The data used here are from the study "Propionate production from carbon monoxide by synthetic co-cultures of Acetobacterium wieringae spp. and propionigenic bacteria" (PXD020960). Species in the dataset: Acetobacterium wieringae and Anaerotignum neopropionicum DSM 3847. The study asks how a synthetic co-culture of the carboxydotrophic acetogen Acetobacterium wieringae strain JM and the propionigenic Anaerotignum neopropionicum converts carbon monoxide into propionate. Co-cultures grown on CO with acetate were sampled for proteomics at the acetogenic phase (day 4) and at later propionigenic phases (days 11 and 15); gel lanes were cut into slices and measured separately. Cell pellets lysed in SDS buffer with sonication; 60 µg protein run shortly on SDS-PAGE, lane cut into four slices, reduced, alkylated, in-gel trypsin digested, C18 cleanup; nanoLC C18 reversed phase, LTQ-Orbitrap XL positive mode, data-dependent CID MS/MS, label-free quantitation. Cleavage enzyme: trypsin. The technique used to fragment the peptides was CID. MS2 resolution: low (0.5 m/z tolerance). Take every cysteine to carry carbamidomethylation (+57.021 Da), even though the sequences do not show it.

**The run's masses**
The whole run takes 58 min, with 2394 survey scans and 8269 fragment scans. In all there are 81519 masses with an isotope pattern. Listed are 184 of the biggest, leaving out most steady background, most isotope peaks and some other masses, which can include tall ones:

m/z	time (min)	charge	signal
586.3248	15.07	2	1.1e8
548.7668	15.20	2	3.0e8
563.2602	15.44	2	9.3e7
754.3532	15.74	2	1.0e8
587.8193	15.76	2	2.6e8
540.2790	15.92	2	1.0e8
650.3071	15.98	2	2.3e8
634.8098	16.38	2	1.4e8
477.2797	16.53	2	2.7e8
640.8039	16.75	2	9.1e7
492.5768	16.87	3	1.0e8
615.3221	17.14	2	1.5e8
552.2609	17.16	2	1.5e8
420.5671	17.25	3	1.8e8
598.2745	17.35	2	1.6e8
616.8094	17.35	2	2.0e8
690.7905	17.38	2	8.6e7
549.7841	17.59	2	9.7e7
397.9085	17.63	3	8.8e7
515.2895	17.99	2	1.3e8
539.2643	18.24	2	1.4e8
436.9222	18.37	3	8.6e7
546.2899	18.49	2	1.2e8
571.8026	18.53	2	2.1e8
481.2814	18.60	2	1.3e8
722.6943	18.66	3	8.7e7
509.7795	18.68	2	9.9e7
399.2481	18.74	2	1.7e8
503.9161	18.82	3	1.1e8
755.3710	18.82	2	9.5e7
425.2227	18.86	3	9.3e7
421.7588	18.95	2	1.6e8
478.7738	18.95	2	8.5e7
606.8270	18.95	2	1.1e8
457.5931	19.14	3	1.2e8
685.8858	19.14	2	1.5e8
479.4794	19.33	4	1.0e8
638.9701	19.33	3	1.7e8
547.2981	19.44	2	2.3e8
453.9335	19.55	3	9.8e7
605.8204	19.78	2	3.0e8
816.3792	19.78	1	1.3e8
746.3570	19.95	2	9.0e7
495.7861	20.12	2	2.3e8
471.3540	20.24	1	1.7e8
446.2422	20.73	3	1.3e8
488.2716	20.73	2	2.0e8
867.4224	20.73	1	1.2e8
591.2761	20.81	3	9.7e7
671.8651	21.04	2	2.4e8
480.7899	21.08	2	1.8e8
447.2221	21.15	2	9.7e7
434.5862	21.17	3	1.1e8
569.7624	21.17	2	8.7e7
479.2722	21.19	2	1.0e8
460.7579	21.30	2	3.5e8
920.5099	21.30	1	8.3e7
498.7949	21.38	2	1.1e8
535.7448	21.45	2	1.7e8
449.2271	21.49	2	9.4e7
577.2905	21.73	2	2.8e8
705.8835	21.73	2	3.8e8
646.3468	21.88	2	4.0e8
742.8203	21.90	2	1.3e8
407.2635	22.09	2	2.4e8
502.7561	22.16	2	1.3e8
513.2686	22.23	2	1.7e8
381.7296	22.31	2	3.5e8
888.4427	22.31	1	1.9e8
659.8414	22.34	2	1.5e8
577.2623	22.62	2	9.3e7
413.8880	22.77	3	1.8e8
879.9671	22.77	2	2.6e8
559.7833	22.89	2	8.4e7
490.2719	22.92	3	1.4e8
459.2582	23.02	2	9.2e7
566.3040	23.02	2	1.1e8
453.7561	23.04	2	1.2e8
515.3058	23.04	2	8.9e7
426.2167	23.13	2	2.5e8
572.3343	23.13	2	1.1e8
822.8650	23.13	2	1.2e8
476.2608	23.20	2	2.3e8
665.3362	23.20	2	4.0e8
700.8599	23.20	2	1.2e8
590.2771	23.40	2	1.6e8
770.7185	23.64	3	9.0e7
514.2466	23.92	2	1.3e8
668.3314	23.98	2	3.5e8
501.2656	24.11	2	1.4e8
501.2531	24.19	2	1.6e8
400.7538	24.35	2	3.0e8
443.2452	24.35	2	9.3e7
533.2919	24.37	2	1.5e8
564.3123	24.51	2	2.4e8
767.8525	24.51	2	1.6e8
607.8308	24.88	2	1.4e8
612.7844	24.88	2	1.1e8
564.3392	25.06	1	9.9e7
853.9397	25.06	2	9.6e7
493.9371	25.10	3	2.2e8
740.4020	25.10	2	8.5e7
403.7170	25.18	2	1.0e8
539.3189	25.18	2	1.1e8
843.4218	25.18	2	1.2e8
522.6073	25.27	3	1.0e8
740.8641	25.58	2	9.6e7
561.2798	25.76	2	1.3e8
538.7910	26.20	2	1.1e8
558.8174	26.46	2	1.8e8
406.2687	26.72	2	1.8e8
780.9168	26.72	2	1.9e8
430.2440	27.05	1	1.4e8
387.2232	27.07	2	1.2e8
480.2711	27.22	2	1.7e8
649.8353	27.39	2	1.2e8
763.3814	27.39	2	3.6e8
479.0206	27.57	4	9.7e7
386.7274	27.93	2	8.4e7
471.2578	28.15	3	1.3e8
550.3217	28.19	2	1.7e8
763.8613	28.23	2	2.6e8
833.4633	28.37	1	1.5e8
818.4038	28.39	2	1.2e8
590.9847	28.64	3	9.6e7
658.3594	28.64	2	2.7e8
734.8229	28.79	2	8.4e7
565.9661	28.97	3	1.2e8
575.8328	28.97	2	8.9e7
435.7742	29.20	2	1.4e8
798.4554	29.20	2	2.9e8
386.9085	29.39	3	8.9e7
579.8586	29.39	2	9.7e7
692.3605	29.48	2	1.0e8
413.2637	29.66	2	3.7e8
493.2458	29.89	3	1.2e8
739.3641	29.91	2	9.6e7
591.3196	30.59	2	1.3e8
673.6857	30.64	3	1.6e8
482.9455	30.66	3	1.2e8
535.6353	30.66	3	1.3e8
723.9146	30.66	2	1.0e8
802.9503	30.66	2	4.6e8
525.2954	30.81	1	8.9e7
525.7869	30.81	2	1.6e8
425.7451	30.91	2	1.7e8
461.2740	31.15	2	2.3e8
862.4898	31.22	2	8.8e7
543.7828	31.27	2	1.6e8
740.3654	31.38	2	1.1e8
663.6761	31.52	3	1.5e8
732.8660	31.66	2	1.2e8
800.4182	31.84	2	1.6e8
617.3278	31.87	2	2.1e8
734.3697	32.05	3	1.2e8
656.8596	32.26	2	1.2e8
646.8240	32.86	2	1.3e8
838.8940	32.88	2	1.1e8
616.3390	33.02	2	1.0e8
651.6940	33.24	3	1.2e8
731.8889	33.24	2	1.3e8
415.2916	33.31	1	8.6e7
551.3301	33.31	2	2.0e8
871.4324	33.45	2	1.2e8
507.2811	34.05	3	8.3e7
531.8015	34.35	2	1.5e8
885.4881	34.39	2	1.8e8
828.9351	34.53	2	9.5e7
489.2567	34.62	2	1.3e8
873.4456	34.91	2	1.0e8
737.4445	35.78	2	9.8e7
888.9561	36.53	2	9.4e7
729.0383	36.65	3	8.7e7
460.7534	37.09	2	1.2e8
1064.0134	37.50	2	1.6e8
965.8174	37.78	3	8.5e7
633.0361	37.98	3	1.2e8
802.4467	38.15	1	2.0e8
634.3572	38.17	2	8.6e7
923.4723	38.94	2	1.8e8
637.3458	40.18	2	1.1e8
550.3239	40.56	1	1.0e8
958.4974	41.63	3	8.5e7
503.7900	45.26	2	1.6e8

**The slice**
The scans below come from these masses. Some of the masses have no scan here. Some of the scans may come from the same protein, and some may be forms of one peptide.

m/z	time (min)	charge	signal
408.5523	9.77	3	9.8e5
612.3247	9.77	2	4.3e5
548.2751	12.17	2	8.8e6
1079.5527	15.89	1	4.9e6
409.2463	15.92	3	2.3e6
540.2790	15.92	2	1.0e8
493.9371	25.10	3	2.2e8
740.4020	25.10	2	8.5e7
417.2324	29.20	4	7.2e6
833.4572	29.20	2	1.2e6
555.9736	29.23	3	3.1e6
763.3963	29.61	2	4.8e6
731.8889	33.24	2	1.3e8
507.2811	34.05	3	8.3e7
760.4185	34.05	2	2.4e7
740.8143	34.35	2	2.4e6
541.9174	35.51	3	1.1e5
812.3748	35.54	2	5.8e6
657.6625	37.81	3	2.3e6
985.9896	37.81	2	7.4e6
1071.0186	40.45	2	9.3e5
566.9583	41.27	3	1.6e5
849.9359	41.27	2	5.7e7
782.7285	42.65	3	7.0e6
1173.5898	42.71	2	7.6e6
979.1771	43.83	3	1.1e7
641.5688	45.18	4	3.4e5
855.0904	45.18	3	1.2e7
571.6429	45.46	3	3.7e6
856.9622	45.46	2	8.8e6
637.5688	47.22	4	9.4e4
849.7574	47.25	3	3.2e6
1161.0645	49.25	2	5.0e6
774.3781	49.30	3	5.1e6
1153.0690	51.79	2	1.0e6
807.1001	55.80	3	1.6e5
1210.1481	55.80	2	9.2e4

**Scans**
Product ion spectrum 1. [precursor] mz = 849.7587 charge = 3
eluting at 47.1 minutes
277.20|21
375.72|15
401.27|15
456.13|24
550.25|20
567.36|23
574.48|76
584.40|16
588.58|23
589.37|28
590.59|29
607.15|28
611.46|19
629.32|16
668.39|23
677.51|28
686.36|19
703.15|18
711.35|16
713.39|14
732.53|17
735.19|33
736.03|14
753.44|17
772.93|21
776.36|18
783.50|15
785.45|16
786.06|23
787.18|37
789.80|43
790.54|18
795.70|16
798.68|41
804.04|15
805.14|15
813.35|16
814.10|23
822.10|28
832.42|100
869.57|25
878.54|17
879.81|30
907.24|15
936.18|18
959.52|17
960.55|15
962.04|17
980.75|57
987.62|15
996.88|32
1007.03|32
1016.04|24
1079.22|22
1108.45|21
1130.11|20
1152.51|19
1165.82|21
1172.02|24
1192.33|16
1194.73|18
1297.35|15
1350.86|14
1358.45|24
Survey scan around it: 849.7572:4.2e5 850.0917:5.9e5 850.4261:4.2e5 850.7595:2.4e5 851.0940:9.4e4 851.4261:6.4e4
Annotation:
574.48 b6
588.58 y6
732.53 y8
786.06 b15-H2O^2+
789.80 y9
832.42 b8-H2O
959.52 y11
980.75 b20^2+
987.62 y20^2+ or b10-NH3
1016.04 b21^2+
1165.82 b24^2+
1192.33 b25-H2O^2+
Proposed peptides:
- GGKEMAEFGPDWIVAIGGGSALDAAK, probability 90%

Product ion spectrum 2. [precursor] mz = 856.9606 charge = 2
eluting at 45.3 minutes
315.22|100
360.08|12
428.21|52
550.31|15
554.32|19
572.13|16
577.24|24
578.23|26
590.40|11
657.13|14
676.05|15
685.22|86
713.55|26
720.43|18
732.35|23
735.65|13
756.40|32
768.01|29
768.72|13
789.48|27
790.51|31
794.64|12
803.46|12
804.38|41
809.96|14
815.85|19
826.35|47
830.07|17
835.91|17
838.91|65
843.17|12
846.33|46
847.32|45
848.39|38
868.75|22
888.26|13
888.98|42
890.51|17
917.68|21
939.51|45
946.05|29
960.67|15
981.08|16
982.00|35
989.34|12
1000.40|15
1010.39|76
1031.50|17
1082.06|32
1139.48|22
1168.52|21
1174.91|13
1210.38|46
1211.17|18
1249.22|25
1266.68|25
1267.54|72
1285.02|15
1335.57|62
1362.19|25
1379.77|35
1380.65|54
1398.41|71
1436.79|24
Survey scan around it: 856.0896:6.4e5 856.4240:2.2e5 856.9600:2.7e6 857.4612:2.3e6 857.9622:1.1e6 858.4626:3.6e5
Annotation:
315.22 y3
360.08 b3-H2O
428.21 y4
572.13 b5-H2O
685.22 b6-H2O
826.35 y8
939.51 y9
1000.40 b9
1010.39 y10
1168.52 b11-H2O
1267.54 b12-H2O
1335.57 y13
1380.65 b13-H2O
1398.41 b13
1436.79 y14
Proposed peptides:
- EM(ox)TPDIALLDAVIPAK, probability 99%

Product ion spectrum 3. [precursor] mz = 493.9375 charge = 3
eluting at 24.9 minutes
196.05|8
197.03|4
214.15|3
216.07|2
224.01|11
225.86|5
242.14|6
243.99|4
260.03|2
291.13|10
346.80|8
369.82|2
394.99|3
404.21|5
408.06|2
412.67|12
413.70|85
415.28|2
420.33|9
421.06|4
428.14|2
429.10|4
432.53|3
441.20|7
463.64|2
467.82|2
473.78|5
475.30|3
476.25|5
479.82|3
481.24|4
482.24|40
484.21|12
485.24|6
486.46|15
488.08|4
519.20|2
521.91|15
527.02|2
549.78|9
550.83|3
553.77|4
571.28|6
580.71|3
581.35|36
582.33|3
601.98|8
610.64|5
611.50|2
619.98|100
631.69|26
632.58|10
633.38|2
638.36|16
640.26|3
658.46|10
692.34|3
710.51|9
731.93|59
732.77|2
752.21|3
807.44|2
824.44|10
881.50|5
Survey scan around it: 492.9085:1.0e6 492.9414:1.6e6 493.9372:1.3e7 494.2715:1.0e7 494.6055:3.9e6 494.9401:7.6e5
Annotation:
214.15 a2
242.14 b2
291.13 y5^2+
412.67 y7^2+
413.70 y11^3+
420.33 b4-H2O
484.21 y4
486.46 y8^2+
521.91 y9^2+
571.28 y10^2+
581.35 y5
582.33 y5 13C
601.98 b11-H2O^2+
619.98 y11^2+
638.36 b6-H2O
658.46 b12-H2O^2+
710.51 y6
824.44 y7
881.50 b8-H2O
Proposed peptides:
- QLPVAFNEPSHIK, probability 99%

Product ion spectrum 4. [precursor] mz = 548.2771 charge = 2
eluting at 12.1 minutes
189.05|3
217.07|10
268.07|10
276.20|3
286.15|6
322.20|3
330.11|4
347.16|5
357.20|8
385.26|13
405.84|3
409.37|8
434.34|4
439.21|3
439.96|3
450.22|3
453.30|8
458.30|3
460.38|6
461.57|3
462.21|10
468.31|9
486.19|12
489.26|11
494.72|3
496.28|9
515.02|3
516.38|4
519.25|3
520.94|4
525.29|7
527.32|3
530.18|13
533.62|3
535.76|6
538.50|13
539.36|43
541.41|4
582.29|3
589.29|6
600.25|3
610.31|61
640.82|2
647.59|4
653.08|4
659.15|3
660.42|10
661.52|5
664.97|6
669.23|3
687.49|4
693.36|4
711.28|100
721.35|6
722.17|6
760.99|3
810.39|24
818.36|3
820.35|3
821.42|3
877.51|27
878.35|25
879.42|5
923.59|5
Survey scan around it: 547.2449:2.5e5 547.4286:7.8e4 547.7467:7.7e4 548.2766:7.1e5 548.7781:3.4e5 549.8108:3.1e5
Annotation:
268.07 b3-H2O or y5-H2O^2+
286.15 b3
322.20 y2
357.20 a4
385.26 b4
409.37 y3
458.30 a5
462.21 y9^2+
468.31 b5-H2O
486.19 b5
496.28 y4
525.29 b6-H2O
539.36 precursor-H2O^2+
582.29 b7-H2O
600.25 b7
610.31 y6
687.49 b8
693.36 y7-H2O
711.28 y7
810.39 y8
Proposed peptides:
- ATLVTGGSSM(ox)R, probability 99%

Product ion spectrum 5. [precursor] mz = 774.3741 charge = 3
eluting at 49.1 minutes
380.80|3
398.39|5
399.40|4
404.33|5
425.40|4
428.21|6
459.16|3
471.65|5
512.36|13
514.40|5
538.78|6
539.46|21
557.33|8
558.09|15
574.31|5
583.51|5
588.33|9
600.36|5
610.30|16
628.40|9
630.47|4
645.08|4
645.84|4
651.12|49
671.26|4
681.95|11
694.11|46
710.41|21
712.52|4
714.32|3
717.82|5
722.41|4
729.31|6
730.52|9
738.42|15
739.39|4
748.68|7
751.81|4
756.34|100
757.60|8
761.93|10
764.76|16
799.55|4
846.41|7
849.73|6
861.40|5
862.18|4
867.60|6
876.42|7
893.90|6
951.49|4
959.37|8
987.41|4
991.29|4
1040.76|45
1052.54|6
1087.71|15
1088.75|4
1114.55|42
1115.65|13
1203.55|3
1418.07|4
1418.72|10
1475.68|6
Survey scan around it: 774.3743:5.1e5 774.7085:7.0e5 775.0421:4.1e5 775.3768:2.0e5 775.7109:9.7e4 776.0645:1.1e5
Relative to scan 1, this peptide measures about 226.15 Da lighter. Shared peaks include scan 1's y6. Shifted by that mass, divided by the ion's charge: scan 1's b20^2+ to 867.60 (b17^2+ here), b24^2+ to 1052.54 (b21^2+ here).
Annotation:
404.33 y4
459.16 b4-H2O
588.33 y6
681.95 b12^2+
714.32 y8-H2O
738.42 b13^2+
846.41 y10
849.73 y18^2+
867.60 b17^2+
987.41 y20^2+
1052.54 b21^2+
1087.71 y22-H2O^2+ or b22^2+
1475.68 b13
Proposed peptides:
- EM(ox)AEFGPDWIVAIGGGSALDAAK, probability 90%

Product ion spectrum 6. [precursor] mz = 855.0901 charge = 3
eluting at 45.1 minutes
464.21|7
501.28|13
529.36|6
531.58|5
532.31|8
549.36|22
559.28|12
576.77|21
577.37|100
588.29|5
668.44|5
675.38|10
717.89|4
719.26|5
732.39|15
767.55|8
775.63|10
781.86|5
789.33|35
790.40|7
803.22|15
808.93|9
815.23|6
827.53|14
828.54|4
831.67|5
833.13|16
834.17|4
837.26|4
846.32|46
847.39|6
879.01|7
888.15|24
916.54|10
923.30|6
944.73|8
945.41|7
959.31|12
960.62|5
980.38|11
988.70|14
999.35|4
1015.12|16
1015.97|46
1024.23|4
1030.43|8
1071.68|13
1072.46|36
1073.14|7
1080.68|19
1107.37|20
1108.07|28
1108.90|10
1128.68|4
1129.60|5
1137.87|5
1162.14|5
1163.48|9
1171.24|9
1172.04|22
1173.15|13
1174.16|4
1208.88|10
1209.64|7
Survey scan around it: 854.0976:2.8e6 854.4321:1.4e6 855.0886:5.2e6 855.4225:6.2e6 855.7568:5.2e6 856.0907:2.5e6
Compared with scan 1, this peptide measures about 15.99 Da heavier. Shared peaks include that scan's y6, y8, y9 and y11. Moved by the same mass, divided by the ion's charge: scan 1's b20^2+ to 988.70.
Annotation:
588.29 y6
675.38 y7
717.89 b13^2+
719.26 b7
732.39 y8
767.55 b14^2+
789.33 y9
790.40 y9 13C
803.22 b15^2+
846.32 y10
847.39 y10 13C
888.15 b17^2+
916.54 b18^2+
923.30 b9
959.31 y11
988.70 b20^2+
1015.12 b21-H2O^2+
1030.43 y12
1071.68 b22-H2O^2+
1080.68 b22^2+
1107.37 a11
1129.60 y13
1208.88 b25^2+
Proposed peptides:
- GGKEM(ox)AEFGPDWIVAIGGGSALDAAK, probability 99%

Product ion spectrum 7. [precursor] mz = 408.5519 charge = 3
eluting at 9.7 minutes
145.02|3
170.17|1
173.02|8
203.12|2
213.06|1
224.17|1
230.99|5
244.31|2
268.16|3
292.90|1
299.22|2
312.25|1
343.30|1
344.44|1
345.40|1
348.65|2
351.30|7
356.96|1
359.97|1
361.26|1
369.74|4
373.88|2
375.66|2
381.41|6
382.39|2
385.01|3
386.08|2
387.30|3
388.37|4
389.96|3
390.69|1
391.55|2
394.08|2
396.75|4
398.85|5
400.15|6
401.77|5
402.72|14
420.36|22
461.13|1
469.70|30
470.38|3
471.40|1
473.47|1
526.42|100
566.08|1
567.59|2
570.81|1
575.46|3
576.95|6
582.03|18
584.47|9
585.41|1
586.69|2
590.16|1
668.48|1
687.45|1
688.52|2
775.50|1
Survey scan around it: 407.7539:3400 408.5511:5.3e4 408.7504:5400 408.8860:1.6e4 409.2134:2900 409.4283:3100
Annotation:
145.02 a2
173.02 b2
268.16 b3-H2O
369.74 y7^2+
402.72 precursor-H2O^3+
420.36 y8^2+
469.70 y9^2+
526.42 y10^2+
576.95 y11^2+
Proposed peptides:
- ATLVTGGSSM(ox)RK, probability 99%

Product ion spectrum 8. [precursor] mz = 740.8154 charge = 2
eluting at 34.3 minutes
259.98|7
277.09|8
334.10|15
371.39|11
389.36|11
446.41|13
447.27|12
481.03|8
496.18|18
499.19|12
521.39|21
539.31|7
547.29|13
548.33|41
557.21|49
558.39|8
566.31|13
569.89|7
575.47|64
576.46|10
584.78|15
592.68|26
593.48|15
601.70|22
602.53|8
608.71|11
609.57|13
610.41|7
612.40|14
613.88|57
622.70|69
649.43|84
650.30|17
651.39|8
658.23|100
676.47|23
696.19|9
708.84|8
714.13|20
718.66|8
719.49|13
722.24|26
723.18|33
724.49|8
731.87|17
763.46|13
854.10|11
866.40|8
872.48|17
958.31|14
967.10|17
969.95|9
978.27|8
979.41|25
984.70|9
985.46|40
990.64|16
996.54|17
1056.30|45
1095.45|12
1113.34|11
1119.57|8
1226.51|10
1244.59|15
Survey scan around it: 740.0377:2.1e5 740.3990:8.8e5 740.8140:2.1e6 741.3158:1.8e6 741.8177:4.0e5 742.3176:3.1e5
Annotation:
496.18 y5
557.21 b11^2+
622.70 b12^2+
658.23 b13^2+
676.47 y13^2+
696.19 b6-H2O
714.13 b6
731.87 precursor-H2O^2+
872.48 b8
985.46 b9
1056.30 b10
1095.45 b11-H2O
1113.34 b11
1226.51 b12-H2O
1244.59 b12
Proposed peptides:
- EDM(ox)HNASALAGMAF, probability 99%

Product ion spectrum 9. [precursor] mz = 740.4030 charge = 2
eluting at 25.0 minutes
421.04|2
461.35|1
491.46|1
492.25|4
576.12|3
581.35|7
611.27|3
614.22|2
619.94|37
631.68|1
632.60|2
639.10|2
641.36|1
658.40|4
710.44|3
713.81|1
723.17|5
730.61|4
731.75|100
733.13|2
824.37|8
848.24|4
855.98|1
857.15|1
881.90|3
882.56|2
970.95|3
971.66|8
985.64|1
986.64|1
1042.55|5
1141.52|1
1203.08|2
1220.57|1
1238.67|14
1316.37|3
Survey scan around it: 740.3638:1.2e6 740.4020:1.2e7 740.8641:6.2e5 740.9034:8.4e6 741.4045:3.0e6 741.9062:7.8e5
The same neutral mass as scan 3, in a different charge state and at about the same time. Recurring here: that scan's y5, y6, y7 and y11^2+.
Annotation:
492.25 b5-NH3
581.35 y5
619.94 y11^2+
710.44 y6
731.75 precursor-H2O^2+
824.37 y7
882.56 b8-NH3
971.66 y8
1042.55 y9
1238.67 y11
Proposed peptides:
- QLPVAFNEPSHIK, probability 99%

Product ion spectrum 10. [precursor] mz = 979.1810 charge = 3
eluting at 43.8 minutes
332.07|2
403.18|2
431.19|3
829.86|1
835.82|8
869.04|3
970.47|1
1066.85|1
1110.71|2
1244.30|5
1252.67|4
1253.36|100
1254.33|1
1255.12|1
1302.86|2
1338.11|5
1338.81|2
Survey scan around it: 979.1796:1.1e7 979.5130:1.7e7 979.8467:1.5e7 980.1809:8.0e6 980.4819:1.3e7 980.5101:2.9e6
Annotation:
332.07 b3
431.19 b4
835.82 y24^3+ or y15-H2O^2+
869.04 y25^3+
1110.71 y21^2+
1244.30 y24-H2O^2+
1253.36 y24^2+
1302.86 y25^2+
1338.11 y26^2+
Proposed peptides:
- FIAVPSTSGTASEITAFSVITDTQNHIK, probability 60%
- something unlisted, probability 40%

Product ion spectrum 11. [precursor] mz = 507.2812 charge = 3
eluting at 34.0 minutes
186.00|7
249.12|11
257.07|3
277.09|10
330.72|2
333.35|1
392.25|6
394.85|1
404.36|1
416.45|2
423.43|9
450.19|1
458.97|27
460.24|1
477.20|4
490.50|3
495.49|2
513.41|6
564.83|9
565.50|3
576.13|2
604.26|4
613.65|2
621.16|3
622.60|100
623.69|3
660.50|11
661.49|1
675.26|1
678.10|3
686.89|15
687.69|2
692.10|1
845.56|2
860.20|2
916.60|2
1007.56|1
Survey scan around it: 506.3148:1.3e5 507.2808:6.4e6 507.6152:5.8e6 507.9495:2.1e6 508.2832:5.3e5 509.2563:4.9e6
Annotation:
249.12 a2
277.09 b2
330.72 y5^2+
392.25 b3
423.43 y7^2+
458.97 y8^2+
477.20 a4
513.41 y4
564.83 y10^2+
604.26 b5
613.65 y11-H2O^2+
622.60 y11^2+
660.50 y5
661.49 y5 13C
678.10 y12-H2O^2+
686.89 y12^2+
845.56 y7
916.60 y8
1007.56 b9
Proposed peptides:
- FEDLVAGKFPQLR, probability 99%

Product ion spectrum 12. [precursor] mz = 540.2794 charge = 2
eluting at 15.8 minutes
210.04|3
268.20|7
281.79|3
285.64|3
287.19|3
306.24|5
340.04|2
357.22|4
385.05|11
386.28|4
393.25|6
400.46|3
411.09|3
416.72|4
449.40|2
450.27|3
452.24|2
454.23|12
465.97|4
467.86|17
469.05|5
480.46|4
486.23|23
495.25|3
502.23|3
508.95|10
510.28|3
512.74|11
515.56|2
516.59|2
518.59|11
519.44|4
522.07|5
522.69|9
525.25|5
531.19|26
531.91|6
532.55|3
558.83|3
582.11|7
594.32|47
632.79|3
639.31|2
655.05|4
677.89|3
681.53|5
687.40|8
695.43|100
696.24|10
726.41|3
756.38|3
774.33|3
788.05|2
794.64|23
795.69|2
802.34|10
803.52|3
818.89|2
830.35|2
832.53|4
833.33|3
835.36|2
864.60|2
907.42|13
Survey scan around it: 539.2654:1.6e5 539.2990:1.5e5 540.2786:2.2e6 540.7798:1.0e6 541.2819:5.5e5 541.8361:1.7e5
Compared with scan 4, the neutral mass is about 16.00 Da lighter. The peaks in common include scan 4's b4, b5 and b8. Moved by the same mass: that scan's y2 to 306.24, y3 to 393.25, y4 to 480.46, y6 to 594.32, y7 to 695.43.
Annotation:
268.20 b3-H2O
306.24 y2
357.22 a4
385.05 b4
393.25 y3
454.23 y9^2+
480.46 y4
486.23 b5
531.19 precursor-H2O^2+
594.32 y6
687.40 b8
695.43 y7
696.24 y7 13C
756.38 b9-H2O
774.33 b9
794.64 y8
795.69 y8 13C
907.42 y9
Proposed peptides:
- ATLVTGGSSMR, probability 99%

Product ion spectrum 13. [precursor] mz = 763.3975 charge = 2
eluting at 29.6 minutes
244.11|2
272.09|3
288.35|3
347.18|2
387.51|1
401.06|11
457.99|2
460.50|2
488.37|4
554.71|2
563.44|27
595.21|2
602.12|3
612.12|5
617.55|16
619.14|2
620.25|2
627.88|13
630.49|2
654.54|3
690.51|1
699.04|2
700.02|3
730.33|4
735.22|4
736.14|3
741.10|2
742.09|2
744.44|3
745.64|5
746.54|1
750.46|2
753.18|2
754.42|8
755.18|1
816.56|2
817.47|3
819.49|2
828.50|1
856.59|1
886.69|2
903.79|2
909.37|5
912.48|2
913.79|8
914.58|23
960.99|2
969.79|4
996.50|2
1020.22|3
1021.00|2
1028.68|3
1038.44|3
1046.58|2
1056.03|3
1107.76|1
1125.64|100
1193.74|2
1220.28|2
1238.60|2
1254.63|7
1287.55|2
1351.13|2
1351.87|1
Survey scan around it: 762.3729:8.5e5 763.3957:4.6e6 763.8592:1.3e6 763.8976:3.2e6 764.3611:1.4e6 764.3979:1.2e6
Annotation:
272.09 b3
288.35 y2
401.06 b4
488.37 y4
563.44 y10^2+
612.12 b6
617.55 y5
627.88 y11^2+
730.33 y6
754.42 precursor-H2O^2+
817.47 y7
909.37 b9
914.58 y8
1028.68 y9
1038.44 b10
1125.64 y10
1254.63 y11
Proposed peptides:
- DGVEPNPSIETVIR, probability 99%

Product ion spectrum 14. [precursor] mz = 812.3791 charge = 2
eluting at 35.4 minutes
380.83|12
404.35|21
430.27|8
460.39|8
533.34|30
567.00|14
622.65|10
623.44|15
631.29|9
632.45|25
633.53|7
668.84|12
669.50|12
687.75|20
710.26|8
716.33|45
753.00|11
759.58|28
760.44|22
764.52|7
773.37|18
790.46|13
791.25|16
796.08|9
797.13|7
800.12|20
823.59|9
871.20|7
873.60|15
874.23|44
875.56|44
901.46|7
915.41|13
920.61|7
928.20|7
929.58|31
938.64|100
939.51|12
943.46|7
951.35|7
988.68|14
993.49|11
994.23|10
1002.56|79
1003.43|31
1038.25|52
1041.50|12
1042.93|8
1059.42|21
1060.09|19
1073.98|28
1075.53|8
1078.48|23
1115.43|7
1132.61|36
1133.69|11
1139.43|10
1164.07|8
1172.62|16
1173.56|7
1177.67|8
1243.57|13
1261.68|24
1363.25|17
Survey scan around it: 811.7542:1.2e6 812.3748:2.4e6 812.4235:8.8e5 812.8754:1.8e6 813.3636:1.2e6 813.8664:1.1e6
Annotation:
430.27 b3-NH3
460.39 y4
623.44 y5
915.41 y7
1078.48 y8
1177.67 y9
1243.57 b9-H2O
1261.68 b9
Proposed peptides:
- IM(ox)WVYYEYPDTK, probability 90%

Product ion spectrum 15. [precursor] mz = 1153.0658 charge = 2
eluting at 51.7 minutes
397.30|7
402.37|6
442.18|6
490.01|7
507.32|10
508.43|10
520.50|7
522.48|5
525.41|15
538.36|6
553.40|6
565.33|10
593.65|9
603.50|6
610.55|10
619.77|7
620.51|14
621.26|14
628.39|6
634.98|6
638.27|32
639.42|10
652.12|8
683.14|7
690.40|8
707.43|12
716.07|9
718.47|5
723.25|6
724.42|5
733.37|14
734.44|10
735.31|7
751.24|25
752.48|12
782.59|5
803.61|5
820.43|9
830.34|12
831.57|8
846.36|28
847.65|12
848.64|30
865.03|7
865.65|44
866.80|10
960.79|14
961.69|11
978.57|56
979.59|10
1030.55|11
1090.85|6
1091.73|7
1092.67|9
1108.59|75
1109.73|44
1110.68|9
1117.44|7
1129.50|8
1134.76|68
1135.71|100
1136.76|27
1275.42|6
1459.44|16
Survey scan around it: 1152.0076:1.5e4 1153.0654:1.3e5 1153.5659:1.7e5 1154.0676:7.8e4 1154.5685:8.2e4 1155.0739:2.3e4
Against scan 6, the neutral mass is about 258.13 Da lighter. Recurring here: that scan's y10, y12 and y13.
Annotation:
565.33 y13^2+
846.36 y10
978.57 y20-H2O^2+
1030.55 y12
1129.50 y13
1275.42 b11
1459.44 b13
Proposed peptides:
- EMAEFGPDWIVAIGGGSALDAAK, probability 60%
- something unlisted, probability 40%

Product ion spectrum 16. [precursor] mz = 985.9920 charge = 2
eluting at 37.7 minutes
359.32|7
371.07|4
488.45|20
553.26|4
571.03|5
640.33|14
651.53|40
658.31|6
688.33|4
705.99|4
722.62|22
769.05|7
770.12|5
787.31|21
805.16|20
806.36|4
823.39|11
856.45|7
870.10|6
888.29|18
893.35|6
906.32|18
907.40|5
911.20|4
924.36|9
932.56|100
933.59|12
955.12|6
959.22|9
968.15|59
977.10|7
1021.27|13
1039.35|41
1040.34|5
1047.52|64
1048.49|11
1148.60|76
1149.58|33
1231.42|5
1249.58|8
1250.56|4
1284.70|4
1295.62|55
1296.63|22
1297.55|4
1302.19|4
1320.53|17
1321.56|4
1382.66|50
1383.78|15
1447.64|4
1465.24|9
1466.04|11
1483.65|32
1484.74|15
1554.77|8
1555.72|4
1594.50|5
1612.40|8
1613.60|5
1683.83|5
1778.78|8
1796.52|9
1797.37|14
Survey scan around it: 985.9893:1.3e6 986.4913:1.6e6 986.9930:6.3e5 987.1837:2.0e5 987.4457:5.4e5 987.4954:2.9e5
Annotation:
359.32 y3
488.45 y4 or b5
651.53 y5
658.31 b7-H2O
722.62 y6
769.05 y14-H2O^2+
805.16 b8-H2O
823.39 b8
906.32 b9-H2O
907.40 b9-H2O 13C
924.36 b9
932.56 y8
933.59 y8 13C
977.10 precursor-H2O^2+
1021.27 b10-H2O
1039.35 b10
1040.34 b10 13C
1047.52 y9
1048.49 y9 13C
1148.60 y10
1149.58 y10 13C
1231.42 b12-H2O
1249.58 b12
1250.56 b12 13C
1295.62 y11
1296.63 y11 13C
1320.53 b13
1321.56 b13 13C
1382.66 y12
1383.78 y12 13C
1483.65 y13 or b14
1554.77 y14
1555.72 y14 13C
1594.50 b15-H2O
1778.78 b17-H2O
Proposed peptides:
- VSTEATSFTDPLAYEAIR, probability 99%

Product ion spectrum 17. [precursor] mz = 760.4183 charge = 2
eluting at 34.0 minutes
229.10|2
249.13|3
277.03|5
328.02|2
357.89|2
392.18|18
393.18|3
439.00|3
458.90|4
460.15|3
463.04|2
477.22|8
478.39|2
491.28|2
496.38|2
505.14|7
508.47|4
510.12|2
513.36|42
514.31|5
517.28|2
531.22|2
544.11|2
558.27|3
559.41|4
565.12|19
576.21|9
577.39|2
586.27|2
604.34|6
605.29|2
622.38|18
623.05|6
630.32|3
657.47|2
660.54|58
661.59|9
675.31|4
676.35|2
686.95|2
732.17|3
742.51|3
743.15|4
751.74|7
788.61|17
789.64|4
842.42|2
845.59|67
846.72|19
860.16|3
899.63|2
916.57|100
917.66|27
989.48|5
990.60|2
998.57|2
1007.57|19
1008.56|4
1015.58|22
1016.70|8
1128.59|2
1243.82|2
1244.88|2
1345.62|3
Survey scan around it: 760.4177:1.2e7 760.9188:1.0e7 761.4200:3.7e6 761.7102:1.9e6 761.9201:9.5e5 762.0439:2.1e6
Same neutral mass as scan 11, in a different charge state and at about the same time. Shared peaks include that scan's y4, y5, y7, y8, y8^2+, y10^2+, y11^2+ and y12^2+.
Annotation:
249.13 a2
277.03 b2
392.18 b3
393.18 b3 13C
458.90 y8^2+
477.22 a4
505.14 b4
508.47 y9^2+
513.36 y4
514.31 y4 13C
565.12 y10^2+
576.21 a5
586.27 b5-H2O
604.34 b5
605.29 b5 13C
622.38 y11^2+
660.54 y5
661.59 y5 13C
675.31 b6
676.35 b6 13C
686.95 y12^2+
788.61 y6
789.64 y6 13C
845.59 y7
846.72 y7 13C
899.63 y8-NH3
916.57 y8
917.66 y8 13C
989.48 b9-H2O
1007.57 b9
1008.56 b9 13C
1015.58 y9
1016.70 y9 13C
1128.59 y10
1243.82 y11
1244.88 y11 13C
1345.62 b12
Proposed peptides:
- FEDLVAGKFPQLR, probability 99%

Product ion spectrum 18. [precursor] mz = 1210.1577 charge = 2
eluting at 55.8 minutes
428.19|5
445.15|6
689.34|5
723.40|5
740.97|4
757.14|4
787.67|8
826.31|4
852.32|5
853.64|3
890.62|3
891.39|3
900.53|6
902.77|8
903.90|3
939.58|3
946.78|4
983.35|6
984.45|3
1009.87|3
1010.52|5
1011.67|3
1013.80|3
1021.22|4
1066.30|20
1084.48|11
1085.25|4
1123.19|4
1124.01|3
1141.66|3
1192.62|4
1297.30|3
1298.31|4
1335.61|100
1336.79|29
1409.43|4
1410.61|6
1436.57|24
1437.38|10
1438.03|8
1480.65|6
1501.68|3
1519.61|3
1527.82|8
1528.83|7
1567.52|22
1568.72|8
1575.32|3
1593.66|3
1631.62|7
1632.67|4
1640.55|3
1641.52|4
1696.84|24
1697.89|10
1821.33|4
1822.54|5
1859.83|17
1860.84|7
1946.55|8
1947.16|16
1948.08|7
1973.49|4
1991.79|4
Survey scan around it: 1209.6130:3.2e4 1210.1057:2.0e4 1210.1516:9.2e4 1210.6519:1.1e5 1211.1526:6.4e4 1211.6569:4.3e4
Compared with scan 2, the neutral mass is about 706.39 Da heavier. The peaks in common include scan 2's y4, y8, y9, y10, y13 and y14.
Annotation:
428.19 y4
445.15 a4
723.40 b6
826.31 y8
852.32 b7
939.58 y9
983.35 b8
984.45 b8 13C
1010.52 y10
1011.67 y10 13C
1066.30 b9-H2O
1084.48 b9
1335.61 y13
1336.79 y13 13C
1409.43 b12
1436.57 y14
1437.38 y14 13C
1480.65 b13
1567.52 y15
1568.72 y15 13C
1593.66 b14
1696.84 y16
1697.89 y16 13C
1859.83 y17
1860.84 y17 13C
1947.16 y18
1948.08 y18 13C
1991.79 b18
Proposed peptides:
- YPLVSYEMTPDIALLDAVIPAK, probability 90%

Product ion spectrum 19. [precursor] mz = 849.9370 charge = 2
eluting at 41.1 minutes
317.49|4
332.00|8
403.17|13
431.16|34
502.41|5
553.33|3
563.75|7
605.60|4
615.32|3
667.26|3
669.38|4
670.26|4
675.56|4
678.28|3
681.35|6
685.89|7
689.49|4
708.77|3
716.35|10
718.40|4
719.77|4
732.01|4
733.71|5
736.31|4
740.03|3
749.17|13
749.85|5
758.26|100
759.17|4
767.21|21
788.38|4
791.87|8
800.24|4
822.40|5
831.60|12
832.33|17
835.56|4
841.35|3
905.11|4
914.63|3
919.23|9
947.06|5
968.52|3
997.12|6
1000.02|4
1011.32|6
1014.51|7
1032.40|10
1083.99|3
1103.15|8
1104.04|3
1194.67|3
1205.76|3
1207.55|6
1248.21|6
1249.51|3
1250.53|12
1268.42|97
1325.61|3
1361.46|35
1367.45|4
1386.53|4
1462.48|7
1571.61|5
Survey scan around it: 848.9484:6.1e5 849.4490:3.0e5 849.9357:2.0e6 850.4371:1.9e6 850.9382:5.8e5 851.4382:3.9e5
Annotation:
332.00 b3
403.17 a4
431.16 b4
615.32 b6
667.26 y6
716.35 b7
832.33 a9
1014.51 b11-H2O
1032.40 b11
1250.53 y13-H2O
1268.42 y13
1361.46 b14
1367.45 y14
1462.48 b15
Proposed peptides:
- FIAVPSTSGTASEITAF, probability 99%

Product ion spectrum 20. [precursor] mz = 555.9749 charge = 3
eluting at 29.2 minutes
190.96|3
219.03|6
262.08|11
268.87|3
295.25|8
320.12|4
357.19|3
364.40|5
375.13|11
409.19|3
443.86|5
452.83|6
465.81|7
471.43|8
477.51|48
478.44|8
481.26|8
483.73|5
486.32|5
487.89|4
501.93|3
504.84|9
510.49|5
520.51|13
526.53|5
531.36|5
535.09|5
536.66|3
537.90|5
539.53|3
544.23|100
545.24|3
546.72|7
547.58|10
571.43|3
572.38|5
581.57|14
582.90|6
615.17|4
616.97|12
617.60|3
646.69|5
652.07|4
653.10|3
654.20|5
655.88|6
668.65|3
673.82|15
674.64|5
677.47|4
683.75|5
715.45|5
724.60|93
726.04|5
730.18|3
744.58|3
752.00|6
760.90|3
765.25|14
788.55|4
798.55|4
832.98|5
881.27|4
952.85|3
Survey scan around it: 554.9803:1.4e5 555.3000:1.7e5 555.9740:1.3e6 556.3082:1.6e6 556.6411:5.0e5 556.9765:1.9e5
Annotation:
219.03 b2
320.12 b3
452.83 y8^2+
477.51 y14-H2O^3+
481.26 y9^2+
537.90 y10^2+
547.58 b11-H2O^2+
581.57 y11^2+
616.97 y12^2+
673.82 y13^2+
724.60 y14^2+
Proposed peptides:
- AFTNASLGLVHSLAHK, probability 99%

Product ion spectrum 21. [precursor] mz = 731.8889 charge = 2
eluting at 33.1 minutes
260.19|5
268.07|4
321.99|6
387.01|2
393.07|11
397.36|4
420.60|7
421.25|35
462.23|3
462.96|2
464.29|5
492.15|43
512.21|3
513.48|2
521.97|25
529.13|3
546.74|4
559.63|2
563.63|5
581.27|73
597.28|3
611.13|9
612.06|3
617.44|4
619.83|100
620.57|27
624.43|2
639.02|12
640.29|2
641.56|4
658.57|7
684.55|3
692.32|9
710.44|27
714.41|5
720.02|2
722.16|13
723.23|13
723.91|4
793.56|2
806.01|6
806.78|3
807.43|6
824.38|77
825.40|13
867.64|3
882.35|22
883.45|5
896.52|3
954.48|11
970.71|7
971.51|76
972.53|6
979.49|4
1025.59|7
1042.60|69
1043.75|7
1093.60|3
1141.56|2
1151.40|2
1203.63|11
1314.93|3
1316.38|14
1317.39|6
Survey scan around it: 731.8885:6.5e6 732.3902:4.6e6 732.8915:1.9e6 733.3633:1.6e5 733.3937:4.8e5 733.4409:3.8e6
Compared with scan 3, the neutral mass is about 17.03 Da lighter. Shared peaks include scan 3's y5, y6, y7, y9^2+ and y11^2+.
Annotation:
260.19 y2
321.99 b3
393.07 a4
397.36 y3
421.25 b4
464.29 a5
492.15 b5
521.97 y9^2+
581.27 y5
619.83 y11^2+
639.02 b6
692.32 y6-H2O
710.44 y6
807.43 y7-NH3
824.38 y7
825.40 y7 13C
882.35 b8
883.45 b8 13C
954.48 y8-NH3
971.51 y8
972.53 y8 13C
979.49 b9
1025.59 y9-NH3
1042.60 y9
1043.75 y9 13C
1141.56 y10
1203.63 b11
1316.38 b12
1317.39 b12 13C
Proposed peptides:
- (pyro)-QLPVAFNEPSHIK, probability 99%

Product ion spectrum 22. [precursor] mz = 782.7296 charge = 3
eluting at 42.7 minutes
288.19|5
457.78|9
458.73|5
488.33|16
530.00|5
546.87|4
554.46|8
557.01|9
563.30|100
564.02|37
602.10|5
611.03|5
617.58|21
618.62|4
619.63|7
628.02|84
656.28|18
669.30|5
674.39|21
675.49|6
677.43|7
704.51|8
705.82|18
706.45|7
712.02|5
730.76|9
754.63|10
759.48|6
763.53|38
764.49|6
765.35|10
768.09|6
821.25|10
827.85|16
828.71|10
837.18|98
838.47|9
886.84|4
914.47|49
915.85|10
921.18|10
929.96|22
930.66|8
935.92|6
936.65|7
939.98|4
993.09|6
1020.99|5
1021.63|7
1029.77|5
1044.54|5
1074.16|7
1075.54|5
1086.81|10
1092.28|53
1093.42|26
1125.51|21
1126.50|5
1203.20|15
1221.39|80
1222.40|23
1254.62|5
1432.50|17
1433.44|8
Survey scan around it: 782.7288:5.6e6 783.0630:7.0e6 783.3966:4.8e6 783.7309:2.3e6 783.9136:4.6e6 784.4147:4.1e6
Compared with scan 13, this peptide measures about 820.39 Da heavier. Shared peaks include scan 13's y2, y4, y8, y10, y10^2+, y11 and y11^2+. Shifted by that mass: scan 13's b3 to 1092.28 (b11 here), b4 to 1221.39 (b12 here), b6 to 1432.50 (b14 here).
Annotation:
288.19 y2
457.78 y8^2+
488.33 y4
546.87 b11^2+
557.01 b6-H2O
563.30 y10^2+
628.02 y11^2+
656.28 b7-H2O
674.39 b7
675.49 b7 13C
677.43 y12^2+
705.82 y13^2+
763.53 y14^2+
765.35 b15^2+
821.25 b8
827.85 y15-H2O^2+
837.18 y15^2+
914.47 y8
921.18 y17-H2O^2+ or b18-H2O^2+
929.96 y17^2+ or b18^2+
1020.99 b20-H2O^2+
1086.81 b21^2+
1092.28 b11
1093.42 b11 13C
1125.51 y10
1126.50 y10 13C
1221.39 b12
1222.40 b12 13C
1254.62 y11
1432.50 b14
1433.44 b14 13C
Proposed peptides:
- AGMEVSVFDGVEPNPSIETVIR, probability 99%

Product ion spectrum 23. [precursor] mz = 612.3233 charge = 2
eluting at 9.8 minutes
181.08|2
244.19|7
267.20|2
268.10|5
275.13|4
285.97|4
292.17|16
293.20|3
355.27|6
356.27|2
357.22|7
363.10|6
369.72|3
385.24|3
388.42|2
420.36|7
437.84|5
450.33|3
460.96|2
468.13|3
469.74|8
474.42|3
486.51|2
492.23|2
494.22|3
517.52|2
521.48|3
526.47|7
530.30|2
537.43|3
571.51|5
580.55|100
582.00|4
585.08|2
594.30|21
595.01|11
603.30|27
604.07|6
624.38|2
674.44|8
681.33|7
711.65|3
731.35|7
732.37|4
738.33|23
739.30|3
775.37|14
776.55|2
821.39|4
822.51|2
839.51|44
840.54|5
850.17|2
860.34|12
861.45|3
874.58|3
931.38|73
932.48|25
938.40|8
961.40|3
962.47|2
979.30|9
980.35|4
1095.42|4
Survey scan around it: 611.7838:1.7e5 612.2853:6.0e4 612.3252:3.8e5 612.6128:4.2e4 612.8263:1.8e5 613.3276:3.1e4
Same neutral mass as scan 7, in a different charge state and at about the same time. Recurring here: scan 7's y7^2+, y8^2+ and y9^2+.
Annotation:
268.10 b3-H2O
357.22 a4
369.72 y7^2+
385.24 b4
420.36 y8^2+
450.33 y3
468.13 b5-H2O
469.74 y9^2+
537.43 y4
603.30 precursor-H2O^2+
624.38 y5
681.33 y6
738.33 y7
739.30 y7 13C
821.39 y8-H2O
839.51 y8
840.54 y8 13C
938.40 y9
Proposed peptides:
- ATLVTGGSSM(ox)RK, probability 99%

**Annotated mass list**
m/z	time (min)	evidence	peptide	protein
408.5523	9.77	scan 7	ATLVTGGSSM(ox)RK	Iron-containing alcohol dehydrogenase (A0A5D0WWM4)
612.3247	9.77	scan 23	ATLVTGGSSM(ox)RK	Iron-containing alcohol dehydrogenase (A0A5D0WWM4)
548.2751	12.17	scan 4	ATLVTGGSSM(ox)R	Iron-containing alcohol dehydrogenase (A0A5D0WWM4)
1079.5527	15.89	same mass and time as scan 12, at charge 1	ATLVTGGSSMR	Iron-containing alcohol dehydrogenase (A0A5D0WWM4)
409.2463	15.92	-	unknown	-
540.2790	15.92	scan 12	ATLVTGGSSMR	Iron-containing alcohol dehydrogenase (A0A5D0WWM4)
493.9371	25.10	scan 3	QLPVAFNEPSHIK	Iron-containing alcohol dehydrogenase (A0A5D0WWM4)
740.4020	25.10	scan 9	QLPVAFNEPSHIK	Iron-containing alcohol dehydrogenase (A0A5D0WWM4)
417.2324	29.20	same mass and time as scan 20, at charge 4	AFTNASLGLVHSLAHK	Iron-containing alcohol dehydrogenase (A0A5D0WWM4)
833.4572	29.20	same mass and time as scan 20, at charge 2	AFTNASLGLVHSLAHK	Iron-containing alcohol dehydrogenase (A0A5D0WWM4)
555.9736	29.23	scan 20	AFTNASLGLVHSLAHK	Iron-containing alcohol dehydrogenase (A0A5D0WWM4)
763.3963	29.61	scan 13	DGVEPNPSIETVIR	Iron-containing alcohol dehydrogenase (A0A5D0WWM4)
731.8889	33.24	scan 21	(pyro)-QLPVAFNEPSHIK	Iron-containing alcohol dehydrogenase (A0A5D0WWM4)
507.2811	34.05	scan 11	FEDLVAGKFPQLR	Iron-containing alcohol dehydrogenase (A0A5D0WWM4)
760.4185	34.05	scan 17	FEDLVAGKFPQLR	Iron-containing alcohol dehydrogenase (A0A5D0WWM4)
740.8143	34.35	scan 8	EDM(ox)HNASALAGMAF	Iron-containing alcohol dehydrogenase (A0A5D0WWM4)
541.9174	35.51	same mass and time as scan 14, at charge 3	IM(ox)WVYYEYPDTK	Iron-containing alcohol dehydrogenase (A0A5D0WWM4)
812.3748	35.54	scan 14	IM(ox)WVYYEYPDTK	Iron-containing alcohol dehydrogenase (A0A5D0WWM4)
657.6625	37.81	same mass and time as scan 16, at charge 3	VSTEATSFTDPLAYEAIR	Iron-containing alcohol dehydrogenase (A0A5D0WWM4)
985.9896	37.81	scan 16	VSTEATSFTDPLAYEAIR	Iron-containing alcohol dehydrogenase (A0A5D0WWM4)
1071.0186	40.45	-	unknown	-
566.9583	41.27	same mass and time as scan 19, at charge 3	FIAVPSTSGTASEITAF	Iron-containing alcohol dehydrogenase (A0A5D0WWM4)
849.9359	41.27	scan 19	FIAVPSTSGTASEITAF	Iron-containing alcohol dehydrogenase (A0A5D0WWM4)
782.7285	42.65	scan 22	AGMEVSVFDGVEPNPSIETVIR	Iron-containing alcohol dehydrogenase (A0A5D0WWM4)
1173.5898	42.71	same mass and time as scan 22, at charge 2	AGMEVSVFDGVEPNPSIETVIR	Iron-containing alcohol dehydrogenase (A0A5D0WWM4)
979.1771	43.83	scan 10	FIAVPSTSGTASEITAFSVITDTQNHIK (uncertain)	Iron-containing alcohol dehydrogenase (A0A5D0WWM4), if the peptide is right
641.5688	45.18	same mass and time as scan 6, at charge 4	GGKEM(ox)AEFGPDWIVAIGGGSALDAAK	Iron-containing alcohol dehydrogenase (A0A5D0WWM4)
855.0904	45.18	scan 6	GGKEM(ox)AEFGPDWIVAIGGGSALDAAK	Iron-containing alcohol dehydrogenase (A0A5D0WWM4)
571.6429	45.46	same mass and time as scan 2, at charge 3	EM(ox)TPDIALLDAVIPAK	Iron-containing alcohol dehydrogenase (A0A5D0WWM4)
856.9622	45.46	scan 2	EM(ox)TPDIALLDAVIPAK	Iron-containing alcohol dehydrogenase (A0A5D0WWM4)
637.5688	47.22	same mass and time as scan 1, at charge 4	GGKEMAEFGPDWIVAIGGGSALDAAK	Iron-containing alcohol dehydrogenase (A0A5D0WWM4)
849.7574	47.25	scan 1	GGKEMAEFGPDWIVAIGGGSALDAAK	Iron-containing alcohol dehydrogenase (A0A5D0WWM4)
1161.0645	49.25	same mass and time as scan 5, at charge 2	EM(ox)AEFGPDWIVAIGGGSALDAAK	Iron-containing alcohol dehydrogenase (A0A5D0WWM4)
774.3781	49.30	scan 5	EM(ox)AEFGPDWIVAIGGGSALDAAK	Iron-containing alcohol dehydrogenase (A0A5D0WWM4)
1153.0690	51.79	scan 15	EMAEFGPDWIVAIGGGSALDAAK (uncertain)	Iron-containing alcohol dehydrogenase (A0A5D0WWM4), if the peptide is right
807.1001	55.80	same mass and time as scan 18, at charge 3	YPLVSYEMTPDIALLDAVIPAK	Iron-containing alcohol dehydrogenase (A0A5D0WWM4)
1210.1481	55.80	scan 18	YPLVSYEMTPDIALLDAVIPAK	Iron-containing alcohol dehydrogenase (A0A5D0WWM4)

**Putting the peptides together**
- Scans 1, 2, 3, 4, 5, 6, 7, 8, 9, 11, 12, 13, 14, 16, 17, 18, 19, 20, 21, 22 and 23: 15 peptides of Iron-containing alcohol dehydrogenase (FXB42_01820, A0A5D0WWM4). These scans cover residues 30-41, 55-127, 132-148, 160-181, 203-220, 225-237 and 240-267 of its 385 residues. Scans 10 and 15 may belong here too.